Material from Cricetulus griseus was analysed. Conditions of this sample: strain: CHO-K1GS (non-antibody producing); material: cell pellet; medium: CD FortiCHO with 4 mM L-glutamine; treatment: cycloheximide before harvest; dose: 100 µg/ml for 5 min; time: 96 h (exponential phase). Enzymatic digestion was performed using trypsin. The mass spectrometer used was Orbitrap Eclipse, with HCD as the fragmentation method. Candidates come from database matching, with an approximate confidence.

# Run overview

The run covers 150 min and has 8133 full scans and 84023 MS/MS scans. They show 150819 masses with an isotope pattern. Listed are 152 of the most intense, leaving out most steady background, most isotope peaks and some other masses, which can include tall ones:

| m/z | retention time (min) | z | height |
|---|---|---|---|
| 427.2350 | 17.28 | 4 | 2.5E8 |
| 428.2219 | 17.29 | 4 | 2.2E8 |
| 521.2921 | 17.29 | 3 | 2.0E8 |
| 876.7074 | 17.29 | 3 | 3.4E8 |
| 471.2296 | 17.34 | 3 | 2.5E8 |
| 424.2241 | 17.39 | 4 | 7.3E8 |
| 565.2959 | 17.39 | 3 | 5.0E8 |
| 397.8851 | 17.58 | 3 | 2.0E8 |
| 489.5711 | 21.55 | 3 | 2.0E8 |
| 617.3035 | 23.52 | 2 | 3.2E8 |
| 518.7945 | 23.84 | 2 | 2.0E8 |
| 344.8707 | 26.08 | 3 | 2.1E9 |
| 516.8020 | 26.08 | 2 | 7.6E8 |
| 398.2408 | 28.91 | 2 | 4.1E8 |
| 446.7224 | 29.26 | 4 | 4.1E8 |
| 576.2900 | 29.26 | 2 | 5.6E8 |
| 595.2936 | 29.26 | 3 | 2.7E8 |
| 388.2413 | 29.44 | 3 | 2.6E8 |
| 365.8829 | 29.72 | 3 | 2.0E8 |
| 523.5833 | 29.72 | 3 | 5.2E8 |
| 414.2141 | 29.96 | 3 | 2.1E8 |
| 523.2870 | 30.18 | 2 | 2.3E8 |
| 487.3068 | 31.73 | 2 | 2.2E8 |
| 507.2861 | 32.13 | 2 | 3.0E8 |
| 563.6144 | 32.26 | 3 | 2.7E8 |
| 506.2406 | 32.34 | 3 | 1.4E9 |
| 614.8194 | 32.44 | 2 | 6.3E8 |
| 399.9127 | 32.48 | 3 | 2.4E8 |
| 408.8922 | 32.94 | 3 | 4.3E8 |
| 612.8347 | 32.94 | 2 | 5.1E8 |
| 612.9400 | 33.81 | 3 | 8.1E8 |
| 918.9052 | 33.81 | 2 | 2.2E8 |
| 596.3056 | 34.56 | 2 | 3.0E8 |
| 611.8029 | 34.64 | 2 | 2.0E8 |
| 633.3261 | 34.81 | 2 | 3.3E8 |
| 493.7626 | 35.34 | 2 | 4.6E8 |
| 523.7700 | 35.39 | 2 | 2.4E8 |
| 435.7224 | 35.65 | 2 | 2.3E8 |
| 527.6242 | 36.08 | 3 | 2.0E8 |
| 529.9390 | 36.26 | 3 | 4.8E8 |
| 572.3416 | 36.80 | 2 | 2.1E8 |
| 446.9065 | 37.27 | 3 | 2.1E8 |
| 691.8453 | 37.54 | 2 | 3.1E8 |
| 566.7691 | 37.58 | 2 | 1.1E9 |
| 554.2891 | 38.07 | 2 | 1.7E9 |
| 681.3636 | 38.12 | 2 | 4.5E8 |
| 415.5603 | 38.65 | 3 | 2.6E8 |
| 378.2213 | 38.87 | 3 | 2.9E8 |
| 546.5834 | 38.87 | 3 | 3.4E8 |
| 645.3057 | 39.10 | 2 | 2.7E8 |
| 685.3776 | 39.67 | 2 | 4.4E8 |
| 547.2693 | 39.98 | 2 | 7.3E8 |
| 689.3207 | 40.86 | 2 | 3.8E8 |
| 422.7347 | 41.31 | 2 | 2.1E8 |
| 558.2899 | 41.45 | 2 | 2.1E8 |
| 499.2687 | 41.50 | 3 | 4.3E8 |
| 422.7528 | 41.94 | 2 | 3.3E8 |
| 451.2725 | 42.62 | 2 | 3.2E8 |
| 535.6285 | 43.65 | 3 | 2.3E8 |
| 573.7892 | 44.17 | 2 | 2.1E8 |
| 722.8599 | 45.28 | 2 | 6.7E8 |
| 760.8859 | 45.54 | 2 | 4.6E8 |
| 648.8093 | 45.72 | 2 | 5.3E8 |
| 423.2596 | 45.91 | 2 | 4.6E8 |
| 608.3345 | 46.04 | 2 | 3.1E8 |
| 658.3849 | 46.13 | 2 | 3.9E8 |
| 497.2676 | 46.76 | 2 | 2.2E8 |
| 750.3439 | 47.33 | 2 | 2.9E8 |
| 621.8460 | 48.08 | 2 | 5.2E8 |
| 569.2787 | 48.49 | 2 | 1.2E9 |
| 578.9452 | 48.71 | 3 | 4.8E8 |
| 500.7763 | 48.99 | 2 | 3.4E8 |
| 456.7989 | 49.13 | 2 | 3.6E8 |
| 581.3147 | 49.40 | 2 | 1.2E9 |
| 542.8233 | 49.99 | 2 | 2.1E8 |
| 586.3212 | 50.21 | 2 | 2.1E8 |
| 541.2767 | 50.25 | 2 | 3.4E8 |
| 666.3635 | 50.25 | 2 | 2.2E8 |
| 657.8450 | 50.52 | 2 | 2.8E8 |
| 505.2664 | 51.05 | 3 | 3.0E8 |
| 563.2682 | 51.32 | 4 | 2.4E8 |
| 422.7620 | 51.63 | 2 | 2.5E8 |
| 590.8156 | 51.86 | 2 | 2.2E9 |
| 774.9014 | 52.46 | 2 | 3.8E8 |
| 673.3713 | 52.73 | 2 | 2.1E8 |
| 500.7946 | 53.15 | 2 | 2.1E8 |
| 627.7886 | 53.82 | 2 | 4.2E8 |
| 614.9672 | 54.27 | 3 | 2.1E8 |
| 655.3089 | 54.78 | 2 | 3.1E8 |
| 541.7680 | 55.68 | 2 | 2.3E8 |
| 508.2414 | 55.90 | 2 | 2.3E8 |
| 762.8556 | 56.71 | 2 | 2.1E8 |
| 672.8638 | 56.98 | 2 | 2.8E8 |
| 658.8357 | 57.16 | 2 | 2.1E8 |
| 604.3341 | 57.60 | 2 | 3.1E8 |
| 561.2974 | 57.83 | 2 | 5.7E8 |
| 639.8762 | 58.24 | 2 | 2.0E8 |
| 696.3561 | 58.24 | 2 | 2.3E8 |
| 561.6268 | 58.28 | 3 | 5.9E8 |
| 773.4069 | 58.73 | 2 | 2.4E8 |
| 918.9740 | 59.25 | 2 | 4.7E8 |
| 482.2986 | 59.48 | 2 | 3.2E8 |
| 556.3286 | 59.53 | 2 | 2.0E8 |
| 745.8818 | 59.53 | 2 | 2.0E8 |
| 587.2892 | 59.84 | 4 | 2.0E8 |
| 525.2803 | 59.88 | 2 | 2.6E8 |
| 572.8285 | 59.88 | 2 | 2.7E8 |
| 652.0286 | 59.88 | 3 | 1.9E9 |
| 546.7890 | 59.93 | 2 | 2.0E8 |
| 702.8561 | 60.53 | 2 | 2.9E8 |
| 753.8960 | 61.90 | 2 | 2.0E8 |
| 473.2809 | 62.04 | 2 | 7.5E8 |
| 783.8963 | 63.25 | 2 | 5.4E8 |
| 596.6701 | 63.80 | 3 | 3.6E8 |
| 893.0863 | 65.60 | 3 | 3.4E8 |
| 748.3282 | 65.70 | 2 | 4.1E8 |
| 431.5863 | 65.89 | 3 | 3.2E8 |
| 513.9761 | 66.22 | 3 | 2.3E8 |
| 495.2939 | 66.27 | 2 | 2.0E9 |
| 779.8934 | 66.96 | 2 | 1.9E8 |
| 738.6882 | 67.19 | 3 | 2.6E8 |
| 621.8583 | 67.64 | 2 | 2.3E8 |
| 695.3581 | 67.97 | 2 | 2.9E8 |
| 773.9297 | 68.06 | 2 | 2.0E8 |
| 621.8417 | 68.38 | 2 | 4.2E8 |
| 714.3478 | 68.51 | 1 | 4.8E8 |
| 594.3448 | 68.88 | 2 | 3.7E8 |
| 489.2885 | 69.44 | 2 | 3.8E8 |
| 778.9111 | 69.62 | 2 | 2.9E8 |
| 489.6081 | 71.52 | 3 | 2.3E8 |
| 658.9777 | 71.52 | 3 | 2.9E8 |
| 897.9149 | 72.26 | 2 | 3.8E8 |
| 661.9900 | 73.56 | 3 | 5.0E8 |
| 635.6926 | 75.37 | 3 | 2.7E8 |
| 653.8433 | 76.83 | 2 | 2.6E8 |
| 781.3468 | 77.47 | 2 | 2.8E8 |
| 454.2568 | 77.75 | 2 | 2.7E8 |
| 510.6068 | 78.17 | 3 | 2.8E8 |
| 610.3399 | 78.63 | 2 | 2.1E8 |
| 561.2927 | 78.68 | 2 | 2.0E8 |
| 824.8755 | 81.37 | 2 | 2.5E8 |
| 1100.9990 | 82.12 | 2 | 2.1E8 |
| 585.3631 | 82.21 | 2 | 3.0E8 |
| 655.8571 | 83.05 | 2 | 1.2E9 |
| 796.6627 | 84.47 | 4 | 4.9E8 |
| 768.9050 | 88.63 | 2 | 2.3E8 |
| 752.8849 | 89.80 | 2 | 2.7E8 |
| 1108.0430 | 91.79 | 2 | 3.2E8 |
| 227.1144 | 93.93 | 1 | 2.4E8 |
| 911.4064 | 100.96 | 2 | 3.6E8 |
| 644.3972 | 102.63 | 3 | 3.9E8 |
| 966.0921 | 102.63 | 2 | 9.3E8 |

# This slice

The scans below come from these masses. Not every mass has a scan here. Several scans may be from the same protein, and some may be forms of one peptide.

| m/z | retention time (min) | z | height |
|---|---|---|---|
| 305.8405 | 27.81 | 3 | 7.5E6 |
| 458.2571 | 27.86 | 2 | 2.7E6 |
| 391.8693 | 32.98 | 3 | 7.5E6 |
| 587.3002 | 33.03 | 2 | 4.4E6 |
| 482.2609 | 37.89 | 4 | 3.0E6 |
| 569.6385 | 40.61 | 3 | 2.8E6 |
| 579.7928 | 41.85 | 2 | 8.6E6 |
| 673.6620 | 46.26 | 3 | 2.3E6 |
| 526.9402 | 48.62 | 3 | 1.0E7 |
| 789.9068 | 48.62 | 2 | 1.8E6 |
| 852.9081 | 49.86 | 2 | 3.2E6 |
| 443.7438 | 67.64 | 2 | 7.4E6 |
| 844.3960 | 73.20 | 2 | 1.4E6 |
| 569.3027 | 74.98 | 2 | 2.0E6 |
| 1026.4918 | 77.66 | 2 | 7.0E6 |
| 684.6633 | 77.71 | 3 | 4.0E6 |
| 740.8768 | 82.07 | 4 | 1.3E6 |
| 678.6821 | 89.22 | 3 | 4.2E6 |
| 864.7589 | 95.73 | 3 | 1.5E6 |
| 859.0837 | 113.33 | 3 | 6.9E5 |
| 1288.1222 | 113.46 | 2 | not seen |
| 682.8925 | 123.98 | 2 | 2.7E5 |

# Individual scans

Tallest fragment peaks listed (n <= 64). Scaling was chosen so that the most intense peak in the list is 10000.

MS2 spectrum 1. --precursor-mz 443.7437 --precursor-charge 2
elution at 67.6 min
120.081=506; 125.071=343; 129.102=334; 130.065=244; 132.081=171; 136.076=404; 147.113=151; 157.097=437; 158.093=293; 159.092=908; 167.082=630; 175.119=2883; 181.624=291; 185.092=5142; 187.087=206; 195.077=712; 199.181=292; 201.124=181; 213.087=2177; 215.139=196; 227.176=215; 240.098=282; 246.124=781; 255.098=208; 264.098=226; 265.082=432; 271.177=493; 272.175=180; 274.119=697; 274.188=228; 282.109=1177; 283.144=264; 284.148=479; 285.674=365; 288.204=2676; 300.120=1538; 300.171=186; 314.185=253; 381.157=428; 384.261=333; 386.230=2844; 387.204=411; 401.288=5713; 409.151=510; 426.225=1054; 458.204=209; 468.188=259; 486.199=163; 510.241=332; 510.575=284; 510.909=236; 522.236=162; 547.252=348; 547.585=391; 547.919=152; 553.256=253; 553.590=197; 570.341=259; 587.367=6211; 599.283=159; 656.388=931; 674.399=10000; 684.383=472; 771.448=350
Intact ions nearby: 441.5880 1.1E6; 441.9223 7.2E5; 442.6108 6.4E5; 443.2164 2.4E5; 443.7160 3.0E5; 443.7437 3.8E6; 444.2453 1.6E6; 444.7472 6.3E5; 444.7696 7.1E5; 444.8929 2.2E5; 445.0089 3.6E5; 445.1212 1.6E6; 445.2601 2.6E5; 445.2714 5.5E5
First choice: DPSWLIR
ID confidence: 0.99
Protein: Presequence protease, mitochondrial (Pitrm1, G3GR85)
Fragment ions: 175.119 is y1, 288.204 is y2, 401.288 is y3, 587.367 is y4, 674.399 is y5, 771.448 is y6, 386.230 is y6(2+), 213.087 is b2, 300.120 is b3, 486.199 is b4, 599.283 is b5, 158.093 is y1-NH3, 271.177 is y2-NH3, 384.261 is y3-NH3, 570.341 is y4-NH3, 285.674 is y4-NH3(2+), 656.388 is y5-H2O, 195.077 is b2-H2O, 282.109 is b3-H2O, 468.188 is b4-H2O, 185.092 is a2, 458.204 is a4, 199.181 is int LI-CO, 227.176 is int LI, 246.124 is int SW-CO, 272.175 is int WL-CO, 274.119 is int SW, 300.171 is int WL, 387.204 is int SWL, 159.092 is W immonium

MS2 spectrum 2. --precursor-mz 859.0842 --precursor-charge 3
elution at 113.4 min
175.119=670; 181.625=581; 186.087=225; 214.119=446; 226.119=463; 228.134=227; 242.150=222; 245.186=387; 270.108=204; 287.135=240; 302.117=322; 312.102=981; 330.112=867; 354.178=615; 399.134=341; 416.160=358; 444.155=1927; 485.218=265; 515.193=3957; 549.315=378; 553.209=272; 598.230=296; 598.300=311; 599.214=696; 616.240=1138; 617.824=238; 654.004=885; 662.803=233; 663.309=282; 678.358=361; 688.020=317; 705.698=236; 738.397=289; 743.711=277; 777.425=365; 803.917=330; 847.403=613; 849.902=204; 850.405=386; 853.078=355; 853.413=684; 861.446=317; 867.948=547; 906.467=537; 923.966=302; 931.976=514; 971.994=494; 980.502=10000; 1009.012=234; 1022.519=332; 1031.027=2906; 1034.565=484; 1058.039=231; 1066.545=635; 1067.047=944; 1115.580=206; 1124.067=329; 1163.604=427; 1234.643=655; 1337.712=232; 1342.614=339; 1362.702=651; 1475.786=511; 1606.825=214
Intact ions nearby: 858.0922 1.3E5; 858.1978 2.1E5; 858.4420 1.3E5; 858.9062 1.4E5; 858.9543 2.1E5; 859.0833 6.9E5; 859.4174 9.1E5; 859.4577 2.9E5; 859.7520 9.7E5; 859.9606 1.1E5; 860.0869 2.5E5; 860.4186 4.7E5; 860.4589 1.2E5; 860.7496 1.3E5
First choice: C[Pyro-carbamidomethyl]SVNATPQQMLQAEKEVENFLR
ID confidence: 0.70
Protein: Presequence protease, mitochondrial (Pitrm1, G3GR85), if the peptide is right
Fragment ions: 175.119 is y1, 549.315 is y4, 678.358 is y5, 777.425 is y6, 906.467 is y7, 1034.565 is y8, 1163.604 is y9, 1234.643 is y10, 617.824 is y10(2+), 1362.702 is y11, 1475.786 is y12, 738.397 is y12(2+), 1606.825 is y13, 803.917 is y13(2+), 867.948 is y14(2+), 931.976 is y15(2+), 980.502 is y16(2+), 1031.027 is y17(2+), 1066.545 is y18(2+), 330.112 is b3, 444.155 is b4, 515.193 is b5, 616.240 is b6, 971.994 is y16-NH3(2+), 1022.519 is y17-NH3(2+), 1058.039 is y18-NH3(2+), 312.102 is b3-H2O, 598.230 is b6-H2O, 599.214 is b6-NH3, 302.117 is a3, 416.160 is a4, 853.078 is prec-H2O(3+), 853.413 is prec-NH3(3+), 186.087 is int NA, 214.119 is int VN, 226.119 is int PQ, 242.150 is int LQ, 287.135 is int NAT, 354.178 is int PQQ, 485.218 is int PQQM, 598.300 is int PQQML, 1067.047 is y18(2+) isotope

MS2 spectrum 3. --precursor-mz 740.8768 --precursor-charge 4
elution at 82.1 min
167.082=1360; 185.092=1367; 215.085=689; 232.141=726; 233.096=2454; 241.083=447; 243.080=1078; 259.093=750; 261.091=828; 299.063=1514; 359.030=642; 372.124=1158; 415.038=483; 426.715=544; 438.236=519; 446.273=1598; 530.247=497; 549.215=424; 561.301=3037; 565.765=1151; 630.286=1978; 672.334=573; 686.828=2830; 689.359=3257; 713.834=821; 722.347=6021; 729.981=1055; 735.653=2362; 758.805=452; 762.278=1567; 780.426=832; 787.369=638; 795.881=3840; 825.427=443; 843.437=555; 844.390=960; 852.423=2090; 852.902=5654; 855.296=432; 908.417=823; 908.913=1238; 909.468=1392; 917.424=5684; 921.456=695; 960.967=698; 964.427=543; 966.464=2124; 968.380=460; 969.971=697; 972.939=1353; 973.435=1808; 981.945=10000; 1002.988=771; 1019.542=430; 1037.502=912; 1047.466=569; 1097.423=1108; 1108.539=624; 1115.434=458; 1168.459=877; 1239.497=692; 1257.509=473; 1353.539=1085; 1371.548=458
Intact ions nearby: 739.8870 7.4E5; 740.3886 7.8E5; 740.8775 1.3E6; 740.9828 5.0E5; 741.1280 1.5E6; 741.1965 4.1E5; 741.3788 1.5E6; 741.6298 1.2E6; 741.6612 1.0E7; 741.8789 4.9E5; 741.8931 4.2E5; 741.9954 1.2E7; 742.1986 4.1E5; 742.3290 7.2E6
First choice: LSHSGIFTLYSYRDPNSIETLQSFGK
ID confidence: 0.90
Protein: Presequence protease, mitochondrial (Pitrm1, G3GR85)
Fragment ions: 438.236 is y4, 780.426 is y7, 909.468 is y8, 921.456 is y16(2+), 1002.988 is y17(2+), 843.437 is b8, 969.971 is b17(2+), 825.427 is b8-H2O, 960.967 is b17-H2O(2+)

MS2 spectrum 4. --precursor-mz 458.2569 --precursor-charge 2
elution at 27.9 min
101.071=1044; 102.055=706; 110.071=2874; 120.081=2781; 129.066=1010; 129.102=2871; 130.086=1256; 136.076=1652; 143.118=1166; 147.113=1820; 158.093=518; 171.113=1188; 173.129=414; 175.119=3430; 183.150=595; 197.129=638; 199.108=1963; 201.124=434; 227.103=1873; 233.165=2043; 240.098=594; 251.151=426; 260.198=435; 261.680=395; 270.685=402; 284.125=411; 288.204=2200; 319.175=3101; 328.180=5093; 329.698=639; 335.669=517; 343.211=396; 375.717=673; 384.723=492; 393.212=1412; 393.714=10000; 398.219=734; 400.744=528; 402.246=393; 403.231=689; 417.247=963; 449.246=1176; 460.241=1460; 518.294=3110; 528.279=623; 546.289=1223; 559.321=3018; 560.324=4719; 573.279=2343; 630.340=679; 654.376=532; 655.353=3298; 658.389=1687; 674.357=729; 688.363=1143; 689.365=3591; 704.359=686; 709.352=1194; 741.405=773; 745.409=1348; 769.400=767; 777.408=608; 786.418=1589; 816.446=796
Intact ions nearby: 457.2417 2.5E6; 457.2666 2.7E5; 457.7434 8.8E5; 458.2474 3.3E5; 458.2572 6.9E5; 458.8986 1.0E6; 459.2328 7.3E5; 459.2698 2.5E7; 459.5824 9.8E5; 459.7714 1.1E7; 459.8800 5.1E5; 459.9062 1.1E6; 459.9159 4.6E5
First choice: FLHTEIR
ID confidence: 0.99
Protein: Presequence protease, mitochondrial (Pitrm1, G3GR85)
Fragment ions: 175.119 is y1, 288.204 is y2, 417.247 is y3, 518.294 is y4, 655.353 is y5, 328.180 is y5(2+), 384.723 is y6(2+), 398.219 is b3, 158.093 is y1-NH3, 319.175 is y5-H2O(2+), 375.717 is y6-H2O(2+), 233.165 is a2, 102.055 is E immonium, 110.071 is H immonium, 120.081 is F immonium

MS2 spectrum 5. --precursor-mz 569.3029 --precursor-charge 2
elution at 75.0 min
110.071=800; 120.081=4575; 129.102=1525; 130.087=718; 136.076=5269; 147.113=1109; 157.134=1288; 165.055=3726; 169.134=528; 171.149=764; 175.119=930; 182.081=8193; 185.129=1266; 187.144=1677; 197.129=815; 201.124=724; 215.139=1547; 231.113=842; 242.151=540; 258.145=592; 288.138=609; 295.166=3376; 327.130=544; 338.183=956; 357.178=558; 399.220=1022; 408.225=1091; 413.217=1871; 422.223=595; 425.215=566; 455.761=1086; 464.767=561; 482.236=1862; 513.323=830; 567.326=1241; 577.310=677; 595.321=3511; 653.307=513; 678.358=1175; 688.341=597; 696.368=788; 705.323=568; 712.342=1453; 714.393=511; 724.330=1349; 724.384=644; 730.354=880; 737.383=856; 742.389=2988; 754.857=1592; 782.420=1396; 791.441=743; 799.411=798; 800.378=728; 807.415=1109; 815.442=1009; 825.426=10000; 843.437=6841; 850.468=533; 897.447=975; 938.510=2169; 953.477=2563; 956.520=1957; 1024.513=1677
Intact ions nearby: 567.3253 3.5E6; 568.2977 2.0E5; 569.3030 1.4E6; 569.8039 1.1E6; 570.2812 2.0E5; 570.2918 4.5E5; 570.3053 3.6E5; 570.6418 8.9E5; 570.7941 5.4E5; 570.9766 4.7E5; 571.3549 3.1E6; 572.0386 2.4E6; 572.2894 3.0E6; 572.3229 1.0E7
First choice: LSHSGIFTLY
ID confidence: 0.99
Protein: Presequence protease, mitochondrial (Pitrm1, G3GR85)
Fragment ions: 182.081 is y1, 295.166 is y2, 1024.513 is y9, 201.124 is b2, 338.183 is b3, 425.215 is b4, 482.236 is b5, 595.321 is b6, 742.389 is b7, 843.437 is b8, 422.223 is b8(2+), 956.520 is b9, 577.310 is b6-H2O, 724.384 is b7-H2O, 825.426 is b8-H2O, 413.217 is b8-H2O(2+), 938.510 is b9-H2O, 567.326 is a6, 714.393 is a7, 815.442 is a8, 187.144 is int TL-CO, 197.129 is int TL-H2O, 215.139 is int TL, 258.145 is int SGI, 110.071 is H immonium, 120.081 is F immonium, 136.076 is Y immonium

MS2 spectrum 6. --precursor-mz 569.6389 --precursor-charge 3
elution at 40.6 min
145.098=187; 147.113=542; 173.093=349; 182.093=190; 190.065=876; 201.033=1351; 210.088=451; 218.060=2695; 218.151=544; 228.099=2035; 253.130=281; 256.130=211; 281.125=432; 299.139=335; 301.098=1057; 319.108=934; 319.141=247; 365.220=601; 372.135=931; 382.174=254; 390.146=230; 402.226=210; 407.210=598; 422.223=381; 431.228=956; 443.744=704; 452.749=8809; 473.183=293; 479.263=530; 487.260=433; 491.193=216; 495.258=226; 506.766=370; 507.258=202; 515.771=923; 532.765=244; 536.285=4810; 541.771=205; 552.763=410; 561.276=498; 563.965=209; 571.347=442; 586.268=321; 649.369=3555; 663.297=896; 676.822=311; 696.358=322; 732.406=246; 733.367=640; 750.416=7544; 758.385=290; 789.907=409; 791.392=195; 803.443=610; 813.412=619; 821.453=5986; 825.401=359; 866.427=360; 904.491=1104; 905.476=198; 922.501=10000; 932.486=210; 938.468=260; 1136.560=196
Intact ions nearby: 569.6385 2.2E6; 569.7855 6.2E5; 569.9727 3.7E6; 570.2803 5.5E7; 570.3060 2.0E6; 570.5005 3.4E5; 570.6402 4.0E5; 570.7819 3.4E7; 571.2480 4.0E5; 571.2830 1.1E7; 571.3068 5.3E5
First choice: KLITDPTFKPC[Carbamidomethyl]QMK
ID confidence: 0.90
Protein: Presequence protease, mitochondrial (Pitrm1, G3GR85)
Fragment ions: 147.113 is y1, 663.297 is y5, 791.392 is y6, 938.468 is y7, 1136.560 is y9, 676.822 is y11(2+), 733.367 is y12(2+), 789.907 is y13(2+), 571.347 is b5, 563.965 is prec-NH3(3+)
Probably co-isolated: GC[Carbamidomethyl]TATLGNFAK/2 at m/z 570.28, with 218.060 is b2, 218.151 is y2, 319.108 is b3, 365.220 is y3, 390.146 is b4, 479.263 is y4, 491.193 is b5, 536.285 is y5, 649.369 is y6, 750.416 is y7, 821.453 is y8, 922.501 is y9

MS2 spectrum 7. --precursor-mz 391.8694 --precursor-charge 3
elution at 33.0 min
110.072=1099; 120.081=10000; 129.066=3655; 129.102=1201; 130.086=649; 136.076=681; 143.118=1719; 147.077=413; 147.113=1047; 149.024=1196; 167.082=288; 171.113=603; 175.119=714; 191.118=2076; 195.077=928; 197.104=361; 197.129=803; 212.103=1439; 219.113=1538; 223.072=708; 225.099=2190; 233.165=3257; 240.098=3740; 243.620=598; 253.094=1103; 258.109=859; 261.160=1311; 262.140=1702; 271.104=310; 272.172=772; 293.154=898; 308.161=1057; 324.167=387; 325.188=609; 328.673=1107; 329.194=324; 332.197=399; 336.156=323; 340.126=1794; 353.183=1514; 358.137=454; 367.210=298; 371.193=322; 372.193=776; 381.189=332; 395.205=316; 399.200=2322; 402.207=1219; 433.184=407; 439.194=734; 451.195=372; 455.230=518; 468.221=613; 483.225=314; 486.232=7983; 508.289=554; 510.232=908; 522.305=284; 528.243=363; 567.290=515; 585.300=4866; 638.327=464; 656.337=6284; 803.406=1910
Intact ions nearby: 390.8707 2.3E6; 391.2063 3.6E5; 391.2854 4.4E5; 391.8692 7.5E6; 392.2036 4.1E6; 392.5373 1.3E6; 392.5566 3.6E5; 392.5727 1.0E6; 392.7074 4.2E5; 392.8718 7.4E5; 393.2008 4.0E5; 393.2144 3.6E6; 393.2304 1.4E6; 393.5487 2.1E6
First choice: EQLFAVSHDK
ID confidence: 0.99
Protein: Presequence protease, mitochondrial (Pitrm1, G3GR85)
Fragment ions: 147.113 is y1, 262.140 is y2, 399.200 is y3, 486.232 is y4, 243.620 is y4(2+), 585.300 is y5, 293.154 is y5(2+), 656.337 is y6, 328.673 is y6(2+), 803.406 is y7, 402.207 is y7(2+), 258.109 is b2, 371.193 is b3, 129.102 is y1-H2O, 130.086 is y1-NH3, 381.189 is y3-H2O, 468.221 is y4-H2O, 567.290 is y5-H2O, 638.327 is y6-H2O, 240.098 is b2-H2O, 353.183 is b3-H2O, 143.118 is int AV-CO, 171.113 is int AV, 191.118 is int FA-CO, 197.104 is int SH-CO, 219.113 is int FA, 225.099 is int SH, 233.165 is int LF-CO, 253.094 is int HD, 261.160 is int LF, 324.167 is int VSH, 332.197 is int LFA, 340.126 is int SHD, 395.205 is int AVSH, 439.194 is int VSHD, 110.072 is H immonium, 120.081 is F immonium

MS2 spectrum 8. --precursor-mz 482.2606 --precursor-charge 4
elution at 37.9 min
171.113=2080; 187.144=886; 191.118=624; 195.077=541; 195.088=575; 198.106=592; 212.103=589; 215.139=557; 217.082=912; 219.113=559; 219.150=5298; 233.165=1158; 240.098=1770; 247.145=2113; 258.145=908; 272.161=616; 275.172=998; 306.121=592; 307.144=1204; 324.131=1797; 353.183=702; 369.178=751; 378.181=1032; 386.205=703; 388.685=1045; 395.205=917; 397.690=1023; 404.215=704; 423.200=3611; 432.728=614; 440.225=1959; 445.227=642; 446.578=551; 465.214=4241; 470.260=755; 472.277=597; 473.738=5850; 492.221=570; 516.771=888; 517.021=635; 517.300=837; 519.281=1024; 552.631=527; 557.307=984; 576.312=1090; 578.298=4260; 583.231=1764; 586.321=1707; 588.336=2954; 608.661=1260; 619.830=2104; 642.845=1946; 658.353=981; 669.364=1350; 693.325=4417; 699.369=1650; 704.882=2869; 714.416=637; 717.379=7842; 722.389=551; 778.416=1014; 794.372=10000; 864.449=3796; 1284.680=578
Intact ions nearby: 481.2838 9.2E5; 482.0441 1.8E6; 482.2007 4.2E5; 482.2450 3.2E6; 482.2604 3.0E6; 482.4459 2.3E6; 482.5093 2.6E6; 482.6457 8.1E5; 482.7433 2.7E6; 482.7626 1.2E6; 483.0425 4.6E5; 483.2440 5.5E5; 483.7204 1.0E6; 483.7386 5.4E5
Relative to scan 7, this peptide measures about 752.43 Da heavier. Moved by the same mass, divided by the ion's charge: scan 7's y4(2+) to 619.830 (y11(2+) here), y5(2+) to 669.364 (y12(2+) here), y6(2+) to 704.882 (y13(2+) here).
First choice: EQLFAVSHDKLTSVSHK
ID confidence: 0.99
Protein: Presequence protease, mitochondrial (Pitrm1, G3GR85)
Fragment ions: 557.307 is y5, 658.353 is y6, 576.312 is y10(2+), 619.830 is y11(2+), 669.364 is y12(2+), 446.578 is y12(3+), 704.882 is y13(2+), 470.260 is y13(3+), 578.298 is b10(2+), 778.416 is b14(2+), 519.281 is b14(3+), 240.098 is b2-H2O, 353.183 is b3-H2O
Probably co-isolated: GLTDLSAC[Carbamidomethyl]K/2 at m/z 482.74, with 171.113 is b2, 272.161 is b3, 307.144 is y2, 378.181 is y3, 465.214 is y4, 693.325 is y6, 794.372 is y7

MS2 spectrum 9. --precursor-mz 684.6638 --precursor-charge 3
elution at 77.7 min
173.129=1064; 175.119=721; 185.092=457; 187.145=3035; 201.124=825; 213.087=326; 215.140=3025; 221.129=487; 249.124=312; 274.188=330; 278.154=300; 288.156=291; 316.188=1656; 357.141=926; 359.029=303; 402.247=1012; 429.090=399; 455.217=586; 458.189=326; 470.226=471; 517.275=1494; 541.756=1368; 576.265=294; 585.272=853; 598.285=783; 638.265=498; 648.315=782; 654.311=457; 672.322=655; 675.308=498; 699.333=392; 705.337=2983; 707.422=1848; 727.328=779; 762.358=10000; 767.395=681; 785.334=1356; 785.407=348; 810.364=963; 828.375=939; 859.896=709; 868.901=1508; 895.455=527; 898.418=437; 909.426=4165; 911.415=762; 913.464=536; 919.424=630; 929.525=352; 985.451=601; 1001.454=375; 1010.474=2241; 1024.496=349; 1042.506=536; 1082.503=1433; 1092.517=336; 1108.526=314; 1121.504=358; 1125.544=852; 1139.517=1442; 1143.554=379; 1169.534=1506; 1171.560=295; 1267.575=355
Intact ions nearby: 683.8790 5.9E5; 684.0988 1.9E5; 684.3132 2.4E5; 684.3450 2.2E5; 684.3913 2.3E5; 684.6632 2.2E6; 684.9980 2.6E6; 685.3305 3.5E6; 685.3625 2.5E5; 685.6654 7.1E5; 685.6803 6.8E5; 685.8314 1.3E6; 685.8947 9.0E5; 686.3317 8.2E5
First choice: TLTPSGDLQETFGGMDQVR
ID confidence: 0.99
Protein: Presequence protease, mitochondrial (Pitrm1, G3GR85)
Fragment ions: 175.119 is y1, 274.188 is y2, 402.247 is y3, 517.275 is y4, 648.315 is y5, 705.337 is y6, 762.358 is y7, 909.426 is y8, 455.217 is y8(2+), 1010.474 is y9, 1139.517 is y10, 1267.575 is y11, 868.901 is y16(2+), 919.424 is y17(2+), 215.140 is b2, 316.188 is b3, 672.322 is b7, 785.407 is b8, 913.464 is b9, 1042.506 is b10, 1143.554 is b11, 1121.504 is y10-H2O, 859.896 is y16-H2O(2+), 654.311 is b7-H2O, 767.395 is b8-H2O, 895.455 is b9-H2O, 1024.496 is b10-H2O, 1125.544 is b11-H2O, 187.145 is a2, 185.092 is int PS, 221.129 is int TF-CO, 249.124 is int TF, 357.141 is int PSGD, 470.226 is int PSGDL, 598.285 is int PSGDLQ

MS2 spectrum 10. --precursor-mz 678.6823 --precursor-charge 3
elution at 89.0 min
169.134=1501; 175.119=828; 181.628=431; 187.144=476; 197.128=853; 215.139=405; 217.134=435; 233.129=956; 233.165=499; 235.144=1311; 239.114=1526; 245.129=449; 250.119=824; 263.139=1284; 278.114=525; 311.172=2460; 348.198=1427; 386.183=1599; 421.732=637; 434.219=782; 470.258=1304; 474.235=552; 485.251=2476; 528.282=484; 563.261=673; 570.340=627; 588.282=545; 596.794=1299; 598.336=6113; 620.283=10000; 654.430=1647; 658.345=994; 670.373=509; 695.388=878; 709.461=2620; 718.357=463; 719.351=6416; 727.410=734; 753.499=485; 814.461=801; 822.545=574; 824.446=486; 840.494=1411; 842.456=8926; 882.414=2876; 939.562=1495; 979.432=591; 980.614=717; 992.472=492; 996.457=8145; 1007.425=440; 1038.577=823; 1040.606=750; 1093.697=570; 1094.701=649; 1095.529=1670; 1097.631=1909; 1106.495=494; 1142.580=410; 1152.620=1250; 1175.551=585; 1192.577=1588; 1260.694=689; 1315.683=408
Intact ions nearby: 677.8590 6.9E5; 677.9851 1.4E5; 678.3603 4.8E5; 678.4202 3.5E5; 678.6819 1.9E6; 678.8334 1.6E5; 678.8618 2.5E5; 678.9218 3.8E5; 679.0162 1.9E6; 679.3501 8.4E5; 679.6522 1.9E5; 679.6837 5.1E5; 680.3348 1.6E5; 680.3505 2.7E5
First choice: THFVLPFPVNYVGEC[Carbamidomethyl]VR
ID confidence: 0.99
Protein: Presequence protease, mitochondrial (Pitrm1, G3GR85)
Fragment ions: 175.119 is y1, 434.219 is y3, 563.261 is y4, 620.283 is y5, 719.351 is y6, 882.414 is y7, 996.457 is y8, 1095.529 is y9, 1192.577 is y10, 596.794 is y10(2+), 239.114 is b2, 386.183 is b3, 485.251 is b4, 598.336 is b5, 695.388 is b6, 348.198 is b6(2+), 842.456 is b7, 421.732 is b7(2+), 470.258 is b8(2+), 1038.577 is b9, 1152.620 is b10, 1315.683 is b11, 658.345 is b11(2+), 979.432 is y8-NH3, 1175.551 is y10-NH3, 588.282 is y10-NH3(2+), 824.446 is b7-H2O, 570.340 is a5, 814.461 is a7, 169.134 is int PV-CO, 197.128 is int PV, 217.134 is int PF-CO, 245.129 is int PF, 250.119 is int NY-CO, 278.114 is int NY, 311.172 is int PVN, 474.235 is int PVNY, 718.357 is int PFPVNY
Probably co-isolated: YVISAIPPILAAK/2 at m/z 678.42, with 263.139 is b2, 709.461 is y7, 822.545 is y8, 980.614 is y10, 1093.697 is y11

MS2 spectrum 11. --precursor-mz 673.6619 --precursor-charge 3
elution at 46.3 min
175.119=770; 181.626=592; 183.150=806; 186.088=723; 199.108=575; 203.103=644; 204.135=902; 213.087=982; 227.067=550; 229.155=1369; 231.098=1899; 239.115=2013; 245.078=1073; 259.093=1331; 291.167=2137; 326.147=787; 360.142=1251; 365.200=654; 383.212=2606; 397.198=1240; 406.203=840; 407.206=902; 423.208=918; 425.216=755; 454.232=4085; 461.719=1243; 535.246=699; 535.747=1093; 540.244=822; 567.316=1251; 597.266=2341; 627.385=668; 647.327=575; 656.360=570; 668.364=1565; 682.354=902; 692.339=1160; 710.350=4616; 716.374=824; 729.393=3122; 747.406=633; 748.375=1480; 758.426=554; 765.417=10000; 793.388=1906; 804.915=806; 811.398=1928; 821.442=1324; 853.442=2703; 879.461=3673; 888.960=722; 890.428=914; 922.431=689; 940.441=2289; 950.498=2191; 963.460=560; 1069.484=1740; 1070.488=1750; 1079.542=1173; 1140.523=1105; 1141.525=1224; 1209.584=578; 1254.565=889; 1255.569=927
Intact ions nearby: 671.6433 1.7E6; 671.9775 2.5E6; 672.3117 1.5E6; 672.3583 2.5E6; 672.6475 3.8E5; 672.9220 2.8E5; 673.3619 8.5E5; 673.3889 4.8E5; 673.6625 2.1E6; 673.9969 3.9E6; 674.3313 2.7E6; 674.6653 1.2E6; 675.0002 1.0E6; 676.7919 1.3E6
First choice: THSVN[Deamidated]GITEEANPTIYSGK
ID confidence: 0.99
Protein: Cold shock domain-containing protein E1 (Csde1, A0A8C2MFU6)
Fragment ions: 204.135 is y2, 291.167 is y3, 454.232 is y4, 567.316 is y5, 668.364 is y6, 765.417 is y7, 383.212 is y7(2+), 879.461 is y8, 950.498 is y9, 1079.542 is y10, 239.115 is b2, 326.147 is b3, 425.216 is b4, 540.244 is b5, 597.266 is b6, 710.350 is b7, 811.398 is b8, 406.203 is b8(2+), 940.441 is b9, 1069.484 is b10, 535.246 is b10(2+), 1140.523 is b11, 1254.565 is b12, 747.406 is y7-H2O, 407.206 is b4-H2O, 692.339 is b7-H2O, 793.388 is b8-H2O, 397.198 is b8-H2O(2+), 922.431 is b9-H2O, 461.719 is b9-H2O(2+), 682.354 is a7, 186.088 is int AN, 199.108 is int PT, 203.103 is int TE-CO, 213.087 is int TE-H2O, 231.098 is int TE, 259.093 is int EE, 360.142 is int TEE, 1070.488 is b10 isotope, 1141.525 is b11 isotope, 1255.569 is b12 isotope

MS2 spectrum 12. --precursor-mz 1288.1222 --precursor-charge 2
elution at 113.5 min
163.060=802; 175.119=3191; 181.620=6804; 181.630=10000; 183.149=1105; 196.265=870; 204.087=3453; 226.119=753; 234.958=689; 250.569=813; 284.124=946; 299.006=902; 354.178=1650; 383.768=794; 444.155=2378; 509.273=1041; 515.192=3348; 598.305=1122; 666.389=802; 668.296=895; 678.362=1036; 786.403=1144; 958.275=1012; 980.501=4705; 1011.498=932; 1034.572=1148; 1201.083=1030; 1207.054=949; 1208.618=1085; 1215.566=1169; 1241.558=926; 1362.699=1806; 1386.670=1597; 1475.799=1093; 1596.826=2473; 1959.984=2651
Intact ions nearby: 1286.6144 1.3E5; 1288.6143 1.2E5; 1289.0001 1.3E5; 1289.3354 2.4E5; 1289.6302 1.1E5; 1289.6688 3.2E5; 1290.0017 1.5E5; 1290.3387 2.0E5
First choice: C[Carbamidomethyl]SVN[Ammonia-loss]ATPQQMLQAEKEVENFLR
ID confidence: 0.40
Protein: Presequence protease, mitochondrial (Pitrm1, G3GR85), if the peptide is right
Fragment ions: 175.119 is y1, 678.362 is y5, 1034.572 is y8, 1362.699 is y11, 1475.799 is y12, 1959.984 is y16, 980.501 is y16(2+), 444.155 is b4, 515.192 is b5, 1201.083 is b21(2+), 284.124 is int SVN[Ammonia-loss], 354.178 is int PQQ, 598.305 is int PQQML

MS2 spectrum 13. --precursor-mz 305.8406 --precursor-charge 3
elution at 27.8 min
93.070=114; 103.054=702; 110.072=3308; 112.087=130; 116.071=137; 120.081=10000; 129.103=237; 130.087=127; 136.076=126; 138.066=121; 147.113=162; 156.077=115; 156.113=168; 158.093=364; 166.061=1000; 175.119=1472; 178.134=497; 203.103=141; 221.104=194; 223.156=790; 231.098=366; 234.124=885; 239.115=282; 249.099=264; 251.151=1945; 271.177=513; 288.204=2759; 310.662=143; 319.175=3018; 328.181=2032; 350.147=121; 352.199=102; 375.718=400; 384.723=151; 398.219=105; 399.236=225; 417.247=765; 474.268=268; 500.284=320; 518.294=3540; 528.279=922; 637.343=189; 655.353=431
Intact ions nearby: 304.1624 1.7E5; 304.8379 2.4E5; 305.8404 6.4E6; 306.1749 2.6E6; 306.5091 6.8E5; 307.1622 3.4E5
Same neutral mass as scan 4, at another charge and at about the same time. Shared peaks include scan 4's b3, y1, y2, y3, y4, y5, y5(2+) and y6(2+).
First choice: FLHTEIR
ID confidence: 0.99
Protein: Presequence protease, mitochondrial (Pitrm1, G3GR85)
Fragment ions: 175.119 is y1, 288.204 is y2, 417.247 is y3, 518.294 is y4, 655.353 is y5, 328.181 is y5(2+), 384.723 is y6(2+), 398.219 is b3, 158.093 is y1-NH3, 271.177 is y2-NH3, 399.236 is y3-H2O, 500.284 is y4-H2O, 637.343 is y5-H2O, 319.175 is y5-H2O(2+), 375.718 is y6-H2O(2+), 203.103 is int TE-CO, 221.104 is int HT-H2O, 223.156 is int LH-CO, 231.098 is int TE, 239.115 is int HT, 251.151 is int LH, 352.199 is int LHT, 110.072 is H immonium, 112.087 is R-NH3 immonium, 120.081 is F immonium

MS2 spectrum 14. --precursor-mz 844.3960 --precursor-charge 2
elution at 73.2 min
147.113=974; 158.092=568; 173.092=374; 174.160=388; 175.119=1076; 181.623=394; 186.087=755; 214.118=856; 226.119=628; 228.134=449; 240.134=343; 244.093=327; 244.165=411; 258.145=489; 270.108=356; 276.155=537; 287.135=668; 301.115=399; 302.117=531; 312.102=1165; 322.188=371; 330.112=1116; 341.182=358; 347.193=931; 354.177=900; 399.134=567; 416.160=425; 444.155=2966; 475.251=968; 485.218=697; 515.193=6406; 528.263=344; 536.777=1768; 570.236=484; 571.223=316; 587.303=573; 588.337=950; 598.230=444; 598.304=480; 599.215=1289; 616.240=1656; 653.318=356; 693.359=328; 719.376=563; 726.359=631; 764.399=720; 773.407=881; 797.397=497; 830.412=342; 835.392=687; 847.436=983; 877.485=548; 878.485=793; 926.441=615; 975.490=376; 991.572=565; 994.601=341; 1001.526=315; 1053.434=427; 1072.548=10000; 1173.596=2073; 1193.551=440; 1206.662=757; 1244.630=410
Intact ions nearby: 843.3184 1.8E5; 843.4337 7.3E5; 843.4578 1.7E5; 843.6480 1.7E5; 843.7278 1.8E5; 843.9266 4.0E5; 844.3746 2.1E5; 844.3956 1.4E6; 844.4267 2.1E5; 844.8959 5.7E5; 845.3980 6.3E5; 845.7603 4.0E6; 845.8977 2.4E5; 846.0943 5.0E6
First choice: C[Pyro-carbamidomethyl]SVNATPQQMLQAEK
ID confidence: 0.70
Protein: Presequence protease, mitochondrial (Pitrm1, G3GR85), if the peptide is right
Fragment ions: 147.113 is y1, 276.155 is y2, 347.193 is y3, 475.251 is y4, 588.337 is y5, 719.376 is y6, 847.436 is y7, 975.490 is y8, 1072.548 is y9, 536.777 is y9(2+), 1173.596 is y10, 587.303 is y10(2+), 1244.630 is y11, 330.112 is b3, 444.155 is b4, 515.193 is b5, 616.240 is b6, 258.145 is y2-H2O, 830.412 is y7-NH3, 528.263 is y9-NH3(2+), 312.102 is b3-H2O, 598.230 is b6-H2O, 599.215 is b6-NH3, 302.117 is a3, 416.160 is a4, 835.392 is prec-H2O(2+), 158.092 is int NA-CO, 173.092 is int AT, 186.087 is int NA, 214.118 is int VN, 226.119 is int PQ, 287.135 is int NAT, 354.177 is int PQQ, 485.218 is int PQQM, 598.304 is int PQQML, 726.359 is int PQQMLQ

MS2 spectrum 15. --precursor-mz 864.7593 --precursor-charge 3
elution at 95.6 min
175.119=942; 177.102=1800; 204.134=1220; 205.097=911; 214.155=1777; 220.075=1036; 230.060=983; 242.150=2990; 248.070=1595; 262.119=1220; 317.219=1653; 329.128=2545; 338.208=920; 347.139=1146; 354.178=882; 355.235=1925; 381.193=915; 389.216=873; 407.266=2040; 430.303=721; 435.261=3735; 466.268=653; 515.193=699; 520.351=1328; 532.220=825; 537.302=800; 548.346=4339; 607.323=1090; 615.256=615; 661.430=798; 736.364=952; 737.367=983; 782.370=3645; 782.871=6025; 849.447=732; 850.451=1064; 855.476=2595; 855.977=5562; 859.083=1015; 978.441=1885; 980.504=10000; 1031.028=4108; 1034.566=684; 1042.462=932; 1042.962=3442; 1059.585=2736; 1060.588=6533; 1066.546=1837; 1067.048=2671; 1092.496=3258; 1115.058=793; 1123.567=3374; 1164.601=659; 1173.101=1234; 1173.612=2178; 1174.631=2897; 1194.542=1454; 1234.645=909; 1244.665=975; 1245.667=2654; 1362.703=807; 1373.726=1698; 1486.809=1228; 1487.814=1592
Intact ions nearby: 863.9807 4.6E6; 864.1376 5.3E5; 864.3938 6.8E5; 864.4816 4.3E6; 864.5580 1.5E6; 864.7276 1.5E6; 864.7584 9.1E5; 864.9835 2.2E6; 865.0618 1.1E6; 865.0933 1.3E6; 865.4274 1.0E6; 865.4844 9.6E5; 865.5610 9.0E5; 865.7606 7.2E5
First choice: C[Carbamidomethyl]SVNATPQQMLQAEKEVENFLR
ID confidence: 0.90
Protein: Presequence protease, mitochondrial (Pitrm1, G3GR85)
Fragment ions: 175.119 is y1, 389.216 is y6(2+), 1034.566 is y8, 1234.645 is y10, 1362.703 is y11, 980.504 is y16(2+), 1031.028 is y17(2+), 1066.546 is y18(2+), 1123.567 is y19(2+), 1173.101 is y20(2+), 248.070 is b2, 347.139 is b3, 532.220 is b5, 1115.058 is y19-NH3(2+), 230.060 is b2-H2O, 329.128 is b3-H2O, 515.193 is b5-NH3, 615.256 is b6-H2O, 220.075 is a2, 859.083 is prec-NH3(3+), 354.178 is int PQQ, 1067.048 is y18(2+) isotope, 1173.612 is y20(2+) isotope

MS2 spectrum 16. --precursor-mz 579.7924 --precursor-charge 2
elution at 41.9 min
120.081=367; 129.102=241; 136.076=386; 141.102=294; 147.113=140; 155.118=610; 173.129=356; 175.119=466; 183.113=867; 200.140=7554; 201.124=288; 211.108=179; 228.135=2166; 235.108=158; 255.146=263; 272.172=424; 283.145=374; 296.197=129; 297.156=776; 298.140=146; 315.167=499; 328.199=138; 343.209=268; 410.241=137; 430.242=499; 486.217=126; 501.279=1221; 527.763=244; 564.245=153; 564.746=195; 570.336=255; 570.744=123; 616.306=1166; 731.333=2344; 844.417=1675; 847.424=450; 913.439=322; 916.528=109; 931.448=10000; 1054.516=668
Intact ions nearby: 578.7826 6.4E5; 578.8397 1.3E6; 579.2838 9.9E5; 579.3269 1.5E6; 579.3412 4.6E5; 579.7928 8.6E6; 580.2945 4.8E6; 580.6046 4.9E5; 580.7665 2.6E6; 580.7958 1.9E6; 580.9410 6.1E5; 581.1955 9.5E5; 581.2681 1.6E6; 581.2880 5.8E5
First choice: NISLDDASAPR
ID confidence: 0.99
Protein: Cold shock domain-containing protein E1 (Csde1, A0A8C2MFU6)
Fragment ions: 175.119 is y1, 272.172 is y2, 343.209 is y3, 430.242 is y4, 501.279 is y5, 616.306 is y6, 731.333 is y7, 844.417 is y8, 931.448 is y9, 228.135 is b2, 315.167 is b3, 255.146 is y2-NH3, 913.439 is y9-H2O, 211.108 is b2-NH3, 297.156 is b3-H2O, 298.140 is b3-NH3, 410.241 is b4-H2O, 200.140 is a2, 173.129 is int IS-CO, 183.113 is int IS-H2O, 201.124 is int IS

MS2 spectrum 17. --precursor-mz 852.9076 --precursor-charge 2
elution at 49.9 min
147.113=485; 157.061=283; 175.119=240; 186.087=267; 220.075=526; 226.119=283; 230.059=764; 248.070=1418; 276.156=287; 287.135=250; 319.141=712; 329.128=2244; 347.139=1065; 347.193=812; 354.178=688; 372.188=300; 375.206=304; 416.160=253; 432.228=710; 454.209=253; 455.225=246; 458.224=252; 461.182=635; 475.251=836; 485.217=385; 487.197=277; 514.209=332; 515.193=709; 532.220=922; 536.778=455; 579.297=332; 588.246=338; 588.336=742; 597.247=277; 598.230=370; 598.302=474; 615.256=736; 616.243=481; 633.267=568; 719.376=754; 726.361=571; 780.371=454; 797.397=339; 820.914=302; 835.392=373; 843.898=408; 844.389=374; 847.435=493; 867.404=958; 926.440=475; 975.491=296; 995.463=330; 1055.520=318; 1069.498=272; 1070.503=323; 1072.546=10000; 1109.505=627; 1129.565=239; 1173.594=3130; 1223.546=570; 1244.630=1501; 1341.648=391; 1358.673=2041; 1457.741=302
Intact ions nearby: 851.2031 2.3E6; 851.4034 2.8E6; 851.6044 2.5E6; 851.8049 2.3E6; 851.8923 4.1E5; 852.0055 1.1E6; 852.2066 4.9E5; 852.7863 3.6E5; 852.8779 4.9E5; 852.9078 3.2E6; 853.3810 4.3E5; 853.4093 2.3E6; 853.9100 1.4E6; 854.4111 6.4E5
Compared with scan 15, the neutral mass is about 887.46 Da lighter. The peaks in common include scan 15's b2, b3 and b5. Moved by the same mass, divided by the ion's charge: that scan's y8 to 147.113 (y1 here), y10 to 347.193 (y3 here), y11 to 475.251 (y4 here), y16(2+) to 536.778 (y9(2+) here).
First choice: C[Carbamidomethyl]SVNATPQQMLQAEK
ID confidence: 0.99
Protein: Presequence protease, mitochondrial (Pitrm1, G3GR85)
Fragment ions: 147.113 is y1, 276.156 is y2, 347.193 is y3, 475.251 is y4, 588.336 is y5, 719.376 is y6, 847.435 is y7, 975.491 is y8, 1072.546 is y9, 536.778 is y9(2+), 1173.594 is y10, 1244.630 is y11, 1358.673 is y12, 1457.741 is y13, 248.070 is b2, 347.139 is b3, 461.182 is b4, 532.220 is b5, 633.267 is b6, 458.224 is y4-NH3, 1055.520 is y9-NH3, 1341.648 is y12-NH3, 230.059 is b2-H2O, 329.128 is b3-H2O, 514.209 is b5-H2O, 515.193 is b5-NH3, 615.256 is b6-H2O, 616.243 is b6-NH3, 220.075 is a2, 319.141 is a3, 843.898 is prec-H2O(2+), 844.389 is prec-NH3(2+), 186.087 is int NA, 226.119 is int PQ, 287.135 is int NAT, 354.178 is int PQQ, 372.188 is int SVNA, 455.225 is int TPQQ, 485.217 is int PQQM, 598.302 is int PQQML, 726.361 is int PQQMLQ

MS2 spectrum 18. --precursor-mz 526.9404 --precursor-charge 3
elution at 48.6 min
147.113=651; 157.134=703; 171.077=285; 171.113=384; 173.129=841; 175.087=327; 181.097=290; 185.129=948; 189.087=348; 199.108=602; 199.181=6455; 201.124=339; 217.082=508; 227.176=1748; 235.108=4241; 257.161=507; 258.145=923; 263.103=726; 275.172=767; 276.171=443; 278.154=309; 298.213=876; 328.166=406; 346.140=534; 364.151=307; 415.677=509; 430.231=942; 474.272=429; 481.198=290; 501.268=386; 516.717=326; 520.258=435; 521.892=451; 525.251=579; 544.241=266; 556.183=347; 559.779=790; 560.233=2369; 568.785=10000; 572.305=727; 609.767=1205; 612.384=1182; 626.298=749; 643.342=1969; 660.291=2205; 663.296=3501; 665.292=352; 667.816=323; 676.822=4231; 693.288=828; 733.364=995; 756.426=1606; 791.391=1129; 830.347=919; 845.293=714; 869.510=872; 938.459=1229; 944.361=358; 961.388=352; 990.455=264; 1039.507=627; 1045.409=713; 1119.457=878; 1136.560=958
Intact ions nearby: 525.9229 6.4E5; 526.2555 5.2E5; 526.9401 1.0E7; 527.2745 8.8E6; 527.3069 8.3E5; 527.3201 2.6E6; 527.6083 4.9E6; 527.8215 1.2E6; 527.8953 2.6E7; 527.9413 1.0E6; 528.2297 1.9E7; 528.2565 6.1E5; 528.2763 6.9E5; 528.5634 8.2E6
Against scan 6, the neutral mass is about 128.10 Da lighter. Shared peaks include scan 6's y1, y5, y6, y7, y9, y11(2+) and y12(2+).
First choice: LITDPTFKPC[Carbamidomethyl]QMK
ID confidence: 0.99
Protein: Presequence protease, mitochondrial (Pitrm1, G3GR85)
Fragment ions: 147.113 is y1, 278.154 is y2, 663.296 is y5, 791.391 is y6, 938.459 is y7, 1039.507 is y8, 520.258 is y8(2+), 1136.560 is y9, 568.785 is y9(2+), 626.298 is y10(2+), 676.822 is y11(2+), 733.364 is y12(2+), 227.176 is b2, 559.779 is y9-H2O(2+), 667.816 is y11-H2O(2+), 199.181 is a2, 171.113 is int PT-CO, 181.097 is int PT-H2O, 189.087 is int TD-CO, 199.108 is int PT, 217.082 is int TD, 276.171 is int FK, 474.272 is int PTFK
Probably co-isolated: AIILAAAPGEK/2 at m/z 527.32, with 185.129 is b2, 298.213 is b3, 430.231 is y4, 501.268 is y5, 572.305 is y6, 643.342 is y7, 756.426 is y8, 869.510 is y9

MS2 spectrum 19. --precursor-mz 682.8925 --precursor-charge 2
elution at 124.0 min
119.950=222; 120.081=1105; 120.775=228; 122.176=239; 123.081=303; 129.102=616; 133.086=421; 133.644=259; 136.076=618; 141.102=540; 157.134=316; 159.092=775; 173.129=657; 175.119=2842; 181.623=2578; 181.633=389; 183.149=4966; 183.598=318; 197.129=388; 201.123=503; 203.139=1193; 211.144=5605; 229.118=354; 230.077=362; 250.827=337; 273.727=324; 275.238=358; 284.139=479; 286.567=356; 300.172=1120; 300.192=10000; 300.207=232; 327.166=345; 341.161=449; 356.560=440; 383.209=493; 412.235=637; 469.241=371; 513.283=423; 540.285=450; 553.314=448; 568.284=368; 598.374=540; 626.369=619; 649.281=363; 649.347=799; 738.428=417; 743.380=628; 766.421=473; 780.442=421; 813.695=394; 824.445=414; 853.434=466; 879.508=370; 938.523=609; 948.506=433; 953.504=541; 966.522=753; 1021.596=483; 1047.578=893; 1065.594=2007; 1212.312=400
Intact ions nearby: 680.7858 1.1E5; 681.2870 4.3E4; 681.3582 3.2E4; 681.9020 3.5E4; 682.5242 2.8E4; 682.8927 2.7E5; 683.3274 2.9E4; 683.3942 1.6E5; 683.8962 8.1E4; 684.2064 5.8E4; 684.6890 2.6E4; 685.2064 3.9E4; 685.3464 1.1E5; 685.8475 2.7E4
First choice: none found

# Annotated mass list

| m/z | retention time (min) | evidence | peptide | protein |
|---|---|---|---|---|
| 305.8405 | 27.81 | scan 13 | FLHTEIR | Pitrm1 |
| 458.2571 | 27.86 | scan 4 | FLHTEIR | Pitrm1 |
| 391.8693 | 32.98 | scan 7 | EQLFAVSHDK | Pitrm1 |
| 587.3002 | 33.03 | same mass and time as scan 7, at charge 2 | EQLFAVSHDK | Pitrm1 |
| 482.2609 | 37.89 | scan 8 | EQLFAVSHDKLTSVSHK | Pitrm1 |
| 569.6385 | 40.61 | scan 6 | KLITDPTFKPC[Carbamidomethyl]QMK | Pitrm1 |
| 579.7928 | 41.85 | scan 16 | NISLDDASAPR | Csde1 |
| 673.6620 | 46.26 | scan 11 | THSVN[Deamidated]GITEEANPTIYSGK | Csde1 |
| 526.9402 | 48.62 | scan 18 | LITDPTFKPC[Carbamidomethyl]QMK | Pitrm1 |
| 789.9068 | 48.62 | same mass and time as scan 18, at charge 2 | LITDPTFKPC[Carbamidomethyl]QMK | Pitrm1 |
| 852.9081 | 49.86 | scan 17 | C[Carbamidomethyl]SVNATPQQMLQAEK | Pitrm1 |
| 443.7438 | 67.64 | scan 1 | DPSWLIR | Pitrm1 |
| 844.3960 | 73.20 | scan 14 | C[Pyro-carbamidomethyl]SVNATPQQMLQAEK (uncertain) | Pitrm1, if the peptide is right |
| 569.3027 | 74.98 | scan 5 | LSHSGIFTLY | Pitrm1 |
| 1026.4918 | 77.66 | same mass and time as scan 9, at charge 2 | TLTPSGDLQETFGGMDQVR | Pitrm1 |
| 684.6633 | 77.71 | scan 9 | TLTPSGDLQETFGGMDQVR | Pitrm1 |
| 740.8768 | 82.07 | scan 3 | LSHSGIFTLYSYRDPNSIETLQSFGK | Pitrm1 |
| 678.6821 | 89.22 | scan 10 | THFVLPFPVNYVGEC[Carbamidomethyl]VR | Pitrm1 |
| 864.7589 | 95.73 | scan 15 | C[Carbamidomethyl]SVNATPQQMLQAEKEVENFLR | Pitrm1 |
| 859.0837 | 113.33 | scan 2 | C[Pyro-carbamidomethyl]SVNATPQQMLQAEKEVENFLR (uncertain) | Pitrm1, if the peptide is right |
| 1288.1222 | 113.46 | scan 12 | C[Carbamidomethyl]SVN[Ammonia-loss]ATPQQMLQAEKEVENFLR (only a guess) | Pitrm1, if the peptide is right |
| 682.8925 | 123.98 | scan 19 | unknown | - |

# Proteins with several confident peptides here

- Scans 1, 3, 4, 5, 6, 7, 8, 9, 10, 13, 15, 17 and 18: 12 peptides of Presequence protease, mitochondrial (Pitrm1, G3GR85). These scans cover residues 729-747, 780-801, 840-870, 893-899, 911-936, 990-1006 and 1030-1036 of its 1036 residues. Scans 2, 12 and 14 may belong here too.
- Scans 11 and 16: 2 peptides of Cold shock domain-containing protein E1 (Csde1, A0A8C2MFU6). These scans cover residues 582-600 and 759-769 of its 798 residues.